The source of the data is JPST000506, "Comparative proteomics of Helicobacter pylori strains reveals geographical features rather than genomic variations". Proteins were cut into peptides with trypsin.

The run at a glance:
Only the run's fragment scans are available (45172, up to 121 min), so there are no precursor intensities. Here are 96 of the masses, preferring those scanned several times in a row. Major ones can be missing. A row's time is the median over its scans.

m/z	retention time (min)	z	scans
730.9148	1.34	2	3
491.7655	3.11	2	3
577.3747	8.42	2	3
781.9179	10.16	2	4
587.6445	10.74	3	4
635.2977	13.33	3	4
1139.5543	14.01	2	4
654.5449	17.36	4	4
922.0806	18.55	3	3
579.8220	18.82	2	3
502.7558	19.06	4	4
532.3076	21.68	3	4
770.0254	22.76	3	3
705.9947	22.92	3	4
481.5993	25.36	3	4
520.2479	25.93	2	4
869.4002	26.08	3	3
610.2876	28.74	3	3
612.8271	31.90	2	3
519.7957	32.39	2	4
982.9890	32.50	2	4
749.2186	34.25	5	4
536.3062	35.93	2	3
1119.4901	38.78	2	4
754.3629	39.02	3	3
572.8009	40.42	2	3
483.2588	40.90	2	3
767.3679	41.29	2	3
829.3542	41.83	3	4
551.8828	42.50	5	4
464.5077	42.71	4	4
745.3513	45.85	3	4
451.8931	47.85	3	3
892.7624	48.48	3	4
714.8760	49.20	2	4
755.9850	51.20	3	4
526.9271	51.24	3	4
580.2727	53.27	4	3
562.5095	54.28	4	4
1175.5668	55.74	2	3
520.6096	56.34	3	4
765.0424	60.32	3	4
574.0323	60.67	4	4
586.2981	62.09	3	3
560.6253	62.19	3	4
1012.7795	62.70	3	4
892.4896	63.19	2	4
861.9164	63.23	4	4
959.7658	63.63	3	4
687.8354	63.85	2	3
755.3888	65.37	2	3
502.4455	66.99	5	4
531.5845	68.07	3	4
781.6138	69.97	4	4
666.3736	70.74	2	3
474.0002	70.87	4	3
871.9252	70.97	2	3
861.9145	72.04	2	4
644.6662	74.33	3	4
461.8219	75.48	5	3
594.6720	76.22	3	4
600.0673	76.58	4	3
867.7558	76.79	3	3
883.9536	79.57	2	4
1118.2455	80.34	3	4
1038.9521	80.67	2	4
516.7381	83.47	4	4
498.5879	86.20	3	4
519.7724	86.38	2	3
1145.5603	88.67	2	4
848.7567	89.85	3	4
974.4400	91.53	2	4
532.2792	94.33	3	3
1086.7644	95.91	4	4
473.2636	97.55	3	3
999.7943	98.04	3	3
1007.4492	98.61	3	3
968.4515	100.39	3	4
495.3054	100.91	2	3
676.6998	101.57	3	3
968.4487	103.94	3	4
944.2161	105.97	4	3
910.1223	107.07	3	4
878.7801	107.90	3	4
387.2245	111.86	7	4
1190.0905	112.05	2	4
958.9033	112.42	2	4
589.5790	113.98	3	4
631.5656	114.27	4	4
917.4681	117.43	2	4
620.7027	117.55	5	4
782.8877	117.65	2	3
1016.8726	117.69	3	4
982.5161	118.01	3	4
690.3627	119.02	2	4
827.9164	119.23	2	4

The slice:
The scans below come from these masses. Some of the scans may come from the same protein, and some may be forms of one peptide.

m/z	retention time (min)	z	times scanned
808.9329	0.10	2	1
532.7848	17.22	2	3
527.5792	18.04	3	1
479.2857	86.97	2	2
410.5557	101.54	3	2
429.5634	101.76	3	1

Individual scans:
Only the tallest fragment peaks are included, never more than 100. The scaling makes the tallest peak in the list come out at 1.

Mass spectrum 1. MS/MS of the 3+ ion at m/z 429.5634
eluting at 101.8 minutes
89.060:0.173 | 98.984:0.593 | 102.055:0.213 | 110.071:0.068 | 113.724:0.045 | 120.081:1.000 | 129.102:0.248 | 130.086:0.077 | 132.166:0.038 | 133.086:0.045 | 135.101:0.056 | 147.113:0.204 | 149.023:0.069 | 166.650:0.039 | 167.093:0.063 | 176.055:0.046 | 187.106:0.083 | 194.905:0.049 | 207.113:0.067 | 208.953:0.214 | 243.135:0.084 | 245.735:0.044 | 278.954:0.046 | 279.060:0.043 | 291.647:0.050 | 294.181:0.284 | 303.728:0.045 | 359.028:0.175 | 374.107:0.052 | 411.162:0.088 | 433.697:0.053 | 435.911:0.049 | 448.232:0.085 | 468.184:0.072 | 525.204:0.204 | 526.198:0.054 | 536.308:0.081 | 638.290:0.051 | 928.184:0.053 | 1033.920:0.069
Likeliest peptide: [+57.0215]-SEHNILEIFK (45%); else SEH[+57.0215]NILEIFK (20%); else SE[+57.0215]HNILEIFK (5%); else none of these (30%)
The fragments leave the site open.
From: Polyamine aminopropyltransferase (speE, O25503), if the peptide is right
Fragment matches (best match): immonium E 102.055; immonium H 110.071; immonium F 120.081; y1-H2O 129.102; y1-NH3 130.086; y1 147.113; internal LE 243.135; y2 294.181; b3 411.162; b4 525.204; y4 536.308; b5 638.290

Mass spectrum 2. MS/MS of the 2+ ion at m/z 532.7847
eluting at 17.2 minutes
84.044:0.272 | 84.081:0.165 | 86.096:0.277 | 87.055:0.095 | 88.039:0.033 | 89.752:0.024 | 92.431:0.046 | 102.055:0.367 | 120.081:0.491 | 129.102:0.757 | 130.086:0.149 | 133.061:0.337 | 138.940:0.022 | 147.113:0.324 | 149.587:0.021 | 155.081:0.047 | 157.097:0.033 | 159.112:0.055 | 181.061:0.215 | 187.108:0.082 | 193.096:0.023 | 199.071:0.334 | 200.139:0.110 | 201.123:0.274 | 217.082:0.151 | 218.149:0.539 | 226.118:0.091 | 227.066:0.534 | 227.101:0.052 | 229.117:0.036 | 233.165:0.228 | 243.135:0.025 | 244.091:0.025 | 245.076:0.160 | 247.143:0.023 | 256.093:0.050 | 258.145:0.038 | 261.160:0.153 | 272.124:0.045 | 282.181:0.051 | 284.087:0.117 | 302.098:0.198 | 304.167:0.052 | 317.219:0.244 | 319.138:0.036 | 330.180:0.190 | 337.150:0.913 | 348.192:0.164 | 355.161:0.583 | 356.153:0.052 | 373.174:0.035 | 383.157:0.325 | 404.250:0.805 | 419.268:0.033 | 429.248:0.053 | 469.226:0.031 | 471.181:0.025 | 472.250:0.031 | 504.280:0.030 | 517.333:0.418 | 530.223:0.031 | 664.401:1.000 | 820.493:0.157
Likeliest peptide: EDGVFISVAK (99%)
From: Polyamine aminopropyltransferase (speE, O25503)
Fragment matches: immonium E-H2O 84.044; immonium K-NH3 84.081; immonium L/I 86.096; immonium D 88.039; a1 102.055; immonium F 120.081; y1-H2O 129.102; y1-NH3 130.086; y1 147.113; internal GV 157.097; internal SV-CO 159.112; internal SV 187.108; y2-H2O 200.139; y2-NH3 201.123; a2 217.082; y2 218.149; b2-H2O 227.066; internal FI-CO 233.165; b2 245.076; internal VF 247.143; internal SVA 258.145; internal FI 261.160; internal DGV 272.124; b3-H2O 284.087; b3 302.098; internal GVF 304.167; y3 317.219; internal FIS-H2O 330.180; internal FIS 348.192; b4-H2O 383.157; y4 404.250; y5 517.333; b5-H2O 530.223; y6 664.401; y8 820.493

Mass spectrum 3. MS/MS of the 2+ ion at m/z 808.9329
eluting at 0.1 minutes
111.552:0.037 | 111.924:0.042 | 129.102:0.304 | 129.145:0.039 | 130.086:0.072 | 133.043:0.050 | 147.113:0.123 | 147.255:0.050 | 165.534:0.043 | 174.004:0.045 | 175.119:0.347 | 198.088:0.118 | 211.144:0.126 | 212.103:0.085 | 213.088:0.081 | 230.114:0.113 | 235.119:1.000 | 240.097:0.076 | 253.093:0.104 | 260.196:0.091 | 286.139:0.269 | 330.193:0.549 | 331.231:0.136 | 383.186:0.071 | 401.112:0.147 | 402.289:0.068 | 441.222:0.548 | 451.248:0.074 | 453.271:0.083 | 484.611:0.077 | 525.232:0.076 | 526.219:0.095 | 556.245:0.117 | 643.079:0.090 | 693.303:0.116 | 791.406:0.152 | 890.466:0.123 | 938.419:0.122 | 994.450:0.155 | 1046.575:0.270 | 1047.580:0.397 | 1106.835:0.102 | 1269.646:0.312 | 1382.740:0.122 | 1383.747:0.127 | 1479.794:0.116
Likeliest peptide: HPLLEHVSMQNALK (99%)
From: Polyamine aminopropyltransferase (speE, O25503)
Fragment matches: y1-H2O 129.102; y1-NH3 130.086; y1 147.113; b2 235.119; y2 260.196; b3-H2O 330.193; y3 331.231; internal PLLE 453.271; y7 791.406; y8 890.466; y11 1269.646; y12 1382.740; y12 iso1 1383.747; y13 1479.794

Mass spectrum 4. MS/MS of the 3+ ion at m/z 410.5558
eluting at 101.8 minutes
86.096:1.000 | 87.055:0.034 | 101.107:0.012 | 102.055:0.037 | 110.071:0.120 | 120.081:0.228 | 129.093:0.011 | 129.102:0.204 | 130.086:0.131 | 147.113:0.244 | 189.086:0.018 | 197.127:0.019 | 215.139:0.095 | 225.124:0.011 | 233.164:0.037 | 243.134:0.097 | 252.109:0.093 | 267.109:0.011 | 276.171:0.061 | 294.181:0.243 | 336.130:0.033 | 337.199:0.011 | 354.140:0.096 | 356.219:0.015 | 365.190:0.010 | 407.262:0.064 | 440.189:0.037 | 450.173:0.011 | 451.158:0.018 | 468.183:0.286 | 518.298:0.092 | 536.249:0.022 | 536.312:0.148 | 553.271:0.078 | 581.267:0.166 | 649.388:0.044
Likeliest peptide: SEHNILEIFK (99%)
From: Polyamine aminopropyltransferase (speE, O25503)
Fragment matches: immonium L/I 86.096; immonium N 87.055; immonium K 101.107; immonium E 102.055; immonium H 110.071; immonium F 120.081; y1-H2O 129.102; y1-NH3 130.086; y1 147.113; a2 189.086; internal LE-CO 215.139; internal LE-H2O 225.124; internal LE 243.134; internal HN 252.109; internal EH 267.109; y2-H2O 276.171; y2 294.181; b3-H2O 336.130; b3 354.140; internal ILE 356.219; internal HNI 365.190; y3 407.262; a4 440.189; b4-H2O 450.173; b4-NH3 451.158; b4 468.183; y4-H2O 518.298; y4 536.312; a5 553.271; b5 581.267; y5 649.388

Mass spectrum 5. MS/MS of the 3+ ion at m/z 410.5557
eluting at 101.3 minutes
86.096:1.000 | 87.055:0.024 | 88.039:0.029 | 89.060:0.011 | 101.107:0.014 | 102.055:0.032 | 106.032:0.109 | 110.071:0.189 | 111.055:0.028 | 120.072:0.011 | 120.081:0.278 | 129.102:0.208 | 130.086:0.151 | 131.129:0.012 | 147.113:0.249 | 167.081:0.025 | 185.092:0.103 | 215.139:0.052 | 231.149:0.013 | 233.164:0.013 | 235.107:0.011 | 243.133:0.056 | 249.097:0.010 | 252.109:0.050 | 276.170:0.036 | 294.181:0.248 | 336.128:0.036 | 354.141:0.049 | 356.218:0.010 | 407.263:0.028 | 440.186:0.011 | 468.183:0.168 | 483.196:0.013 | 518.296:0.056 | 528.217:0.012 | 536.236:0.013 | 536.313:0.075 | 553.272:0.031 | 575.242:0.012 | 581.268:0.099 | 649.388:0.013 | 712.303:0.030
Same precursor as scan 4. Shared peaks include that scan's b3, b4, b5, y1, y2, y3, y4 and y5.
Likeliest peptide: SEHNILEIFK (99%)
From: Polyamine aminopropyltransferase (speE, O25503)
Fragment matches: immonium L/I 86.096; immonium N 87.055; immonium K 101.107; immonium E 102.055; immonium H 110.071; immonium F 120.081; y1-H2O 129.102; y1-NH3 130.086; y1 147.113; internal LE-CO 215.139; internal LE 243.133; internal HN 252.109; y2-H2O 276.170; y2 294.181; b3-H2O 336.128; b3 354.141; internal ILE 356.218; y3 407.263; a4 440.186; b4 468.183; y4-H2O 518.296; y4 536.313; a5 553.272; b5 581.268; y5 649.388

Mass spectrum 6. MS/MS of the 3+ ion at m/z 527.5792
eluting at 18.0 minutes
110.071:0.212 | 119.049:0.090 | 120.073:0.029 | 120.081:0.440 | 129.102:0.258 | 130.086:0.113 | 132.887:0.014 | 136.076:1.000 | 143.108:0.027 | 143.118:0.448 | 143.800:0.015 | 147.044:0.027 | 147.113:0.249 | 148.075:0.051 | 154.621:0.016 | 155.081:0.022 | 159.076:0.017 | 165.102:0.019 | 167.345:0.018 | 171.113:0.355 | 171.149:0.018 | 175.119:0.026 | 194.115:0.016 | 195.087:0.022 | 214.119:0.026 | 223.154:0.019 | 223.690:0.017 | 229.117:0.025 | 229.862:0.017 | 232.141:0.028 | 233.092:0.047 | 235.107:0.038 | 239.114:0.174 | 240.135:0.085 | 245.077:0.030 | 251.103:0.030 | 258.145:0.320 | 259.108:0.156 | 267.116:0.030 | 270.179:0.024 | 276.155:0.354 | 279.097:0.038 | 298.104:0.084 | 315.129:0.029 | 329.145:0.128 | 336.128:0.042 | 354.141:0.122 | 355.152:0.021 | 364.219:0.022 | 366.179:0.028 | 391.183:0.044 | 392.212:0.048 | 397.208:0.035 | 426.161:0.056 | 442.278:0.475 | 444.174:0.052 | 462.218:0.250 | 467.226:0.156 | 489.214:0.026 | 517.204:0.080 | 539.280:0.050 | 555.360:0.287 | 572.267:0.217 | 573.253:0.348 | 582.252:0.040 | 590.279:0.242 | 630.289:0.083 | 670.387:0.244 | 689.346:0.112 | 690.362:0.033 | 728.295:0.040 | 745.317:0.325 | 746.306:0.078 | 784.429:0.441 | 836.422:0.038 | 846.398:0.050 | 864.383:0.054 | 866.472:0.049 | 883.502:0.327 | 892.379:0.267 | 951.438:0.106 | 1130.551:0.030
Likeliest peptide: YDTHIDFVQADEK (99%)
From: Polyamine aminopropyltransferase (speE, O25503)
Fragment matches: immonium H 110.071; immonium F 120.081; y1-H2O 129.102; y1-NH3 130.086; immonium Y 136.076; y1 147.113; internal ID 229.117; internal TH 239.114; internal DE 245.077; a2 251.103; y2-H2O 258.145; b4++ 259.108; y2 276.155; b2 279.097; internal QAD 315.129; internal DTH-H2O 336.128; internal DTH 354.141; internal HID 366.179; y3 391.183; internal QADE 444.174; y4 462.218; internal DTHI 467.226; b4 517.204; y5-H2O 572.267; y5-NH3 573.253; y5 590.279; b5 630.289; y6 689.346; b6 745.317; y7 836.422; a7 864.383; b7 892.379; y8 951.438

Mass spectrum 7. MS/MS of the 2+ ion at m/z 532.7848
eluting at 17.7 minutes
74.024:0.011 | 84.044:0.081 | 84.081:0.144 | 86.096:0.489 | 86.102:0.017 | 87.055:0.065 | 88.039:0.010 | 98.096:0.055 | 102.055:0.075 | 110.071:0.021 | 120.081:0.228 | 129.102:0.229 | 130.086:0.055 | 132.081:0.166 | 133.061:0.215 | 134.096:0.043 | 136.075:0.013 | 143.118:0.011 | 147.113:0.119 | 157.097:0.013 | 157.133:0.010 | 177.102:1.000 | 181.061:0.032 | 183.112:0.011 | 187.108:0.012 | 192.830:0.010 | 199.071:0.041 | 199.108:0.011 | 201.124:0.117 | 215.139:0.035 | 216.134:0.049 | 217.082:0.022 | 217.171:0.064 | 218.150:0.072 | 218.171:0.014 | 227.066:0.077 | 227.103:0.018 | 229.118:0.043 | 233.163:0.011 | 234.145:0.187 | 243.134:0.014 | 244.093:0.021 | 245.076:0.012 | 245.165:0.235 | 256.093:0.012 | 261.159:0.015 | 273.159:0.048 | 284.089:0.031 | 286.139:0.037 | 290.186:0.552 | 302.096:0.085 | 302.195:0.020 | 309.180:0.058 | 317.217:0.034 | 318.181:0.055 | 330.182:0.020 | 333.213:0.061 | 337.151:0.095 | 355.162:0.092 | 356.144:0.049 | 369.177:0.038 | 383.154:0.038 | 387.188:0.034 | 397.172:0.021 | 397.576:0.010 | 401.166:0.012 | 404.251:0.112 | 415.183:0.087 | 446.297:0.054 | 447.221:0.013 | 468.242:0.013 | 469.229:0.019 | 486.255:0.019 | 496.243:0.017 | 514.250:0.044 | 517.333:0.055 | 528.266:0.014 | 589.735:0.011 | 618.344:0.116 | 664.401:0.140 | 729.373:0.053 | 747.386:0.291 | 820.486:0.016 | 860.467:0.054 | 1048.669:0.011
The same precursor as scan 2. The peaks in common include that scan's b3, y1, y2, y3, y4, y5, y6 and y8.
Likeliest peptide: EDGVFISVAK (99%)
From: Polyamine aminopropyltransferase (speE, O25503)
Fragment matches: immonium E-H2O 84.044; immonium K-NH3 84.081; immonium L/I 86.096; immonium D 88.039; a1 102.055; immonium F 120.081; y1-H2O 129.102; y1-NH3 130.086; y1 147.113; y2-NH3 201.124; a2 217.082; y2 218.150; b2-H2O 227.066; b2 245.076; b3-H2O 284.089; b3 302.096; y3 317.217; b4-H2O 383.154; b4 401.166; y4 404.251; y5 517.333; y6 664.401; y8 820.486

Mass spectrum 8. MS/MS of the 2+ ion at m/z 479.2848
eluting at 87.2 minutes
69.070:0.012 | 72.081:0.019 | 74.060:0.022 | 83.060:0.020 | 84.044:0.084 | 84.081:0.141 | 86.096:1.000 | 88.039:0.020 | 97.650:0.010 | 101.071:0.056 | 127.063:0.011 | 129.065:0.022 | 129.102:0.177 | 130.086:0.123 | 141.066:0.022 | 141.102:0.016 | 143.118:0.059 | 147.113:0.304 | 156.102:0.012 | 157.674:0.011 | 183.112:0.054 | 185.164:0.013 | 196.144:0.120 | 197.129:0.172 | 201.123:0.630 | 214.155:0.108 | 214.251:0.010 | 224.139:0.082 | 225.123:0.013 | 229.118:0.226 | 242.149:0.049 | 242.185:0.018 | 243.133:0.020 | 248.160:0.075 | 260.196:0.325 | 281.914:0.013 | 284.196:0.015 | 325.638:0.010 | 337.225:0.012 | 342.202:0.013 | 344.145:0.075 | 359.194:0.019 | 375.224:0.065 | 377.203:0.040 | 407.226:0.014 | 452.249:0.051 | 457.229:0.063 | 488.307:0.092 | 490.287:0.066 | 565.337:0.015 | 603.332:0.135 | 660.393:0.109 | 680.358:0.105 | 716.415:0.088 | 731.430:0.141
Likeliest peptide: QLLDLDIK (99%)
From: Polyamine aminopropyltransferase (speE, O25503)
Fragment matches: immonium Q-NH3 84.044; immonium K-NH3 84.081; immonium L/I 86.096; immonium D 88.039; a1 101.071; y1-H2O 129.102; y1-NH3 130.086; y1 147.113; a2 214.155; b2-H2O 224.139; b2-NH3 225.123; b2 242.149; y2-H2O 242.185; y2 260.196; b3-H2O 337.225; internal LLD 342.202; internal DLD 344.145; y3 375.224; b4-H2O 452.249; internal LDLD 457.229; y4 488.307; b5-H2O 565.337; y5 603.332; b6-H2O 680.358; y6 716.415
Probable second peptide in the scan: DLAGILETK (2+, m/z 480.27): b2 229.118; y2 248.160; y3 377.203; y4 490.287; y6 660.393; y7 731.430

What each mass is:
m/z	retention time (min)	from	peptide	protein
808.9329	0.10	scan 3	HPLLEHVSMQNALK	speE
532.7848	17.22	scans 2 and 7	EDGVFISVAK	speE
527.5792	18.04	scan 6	YDTHIDFVQADEK	speE
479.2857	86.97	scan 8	QLLDLDIK	speE
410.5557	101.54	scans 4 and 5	SEHNILEIFK	speE
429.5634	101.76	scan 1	[+57.0215]-SEHNILEIFK (only a guess)	speE, if the peptide is right

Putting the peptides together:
- Scans 2, 3, 4, 5, 6, 7 and 8: 5 peptides of Polyamine aminopropyltransferase (speE, O25503). These scans cover residues 26-35, 93-105, 131-138 and 163-186 of its 262 residues. Scan 1 may belong here too.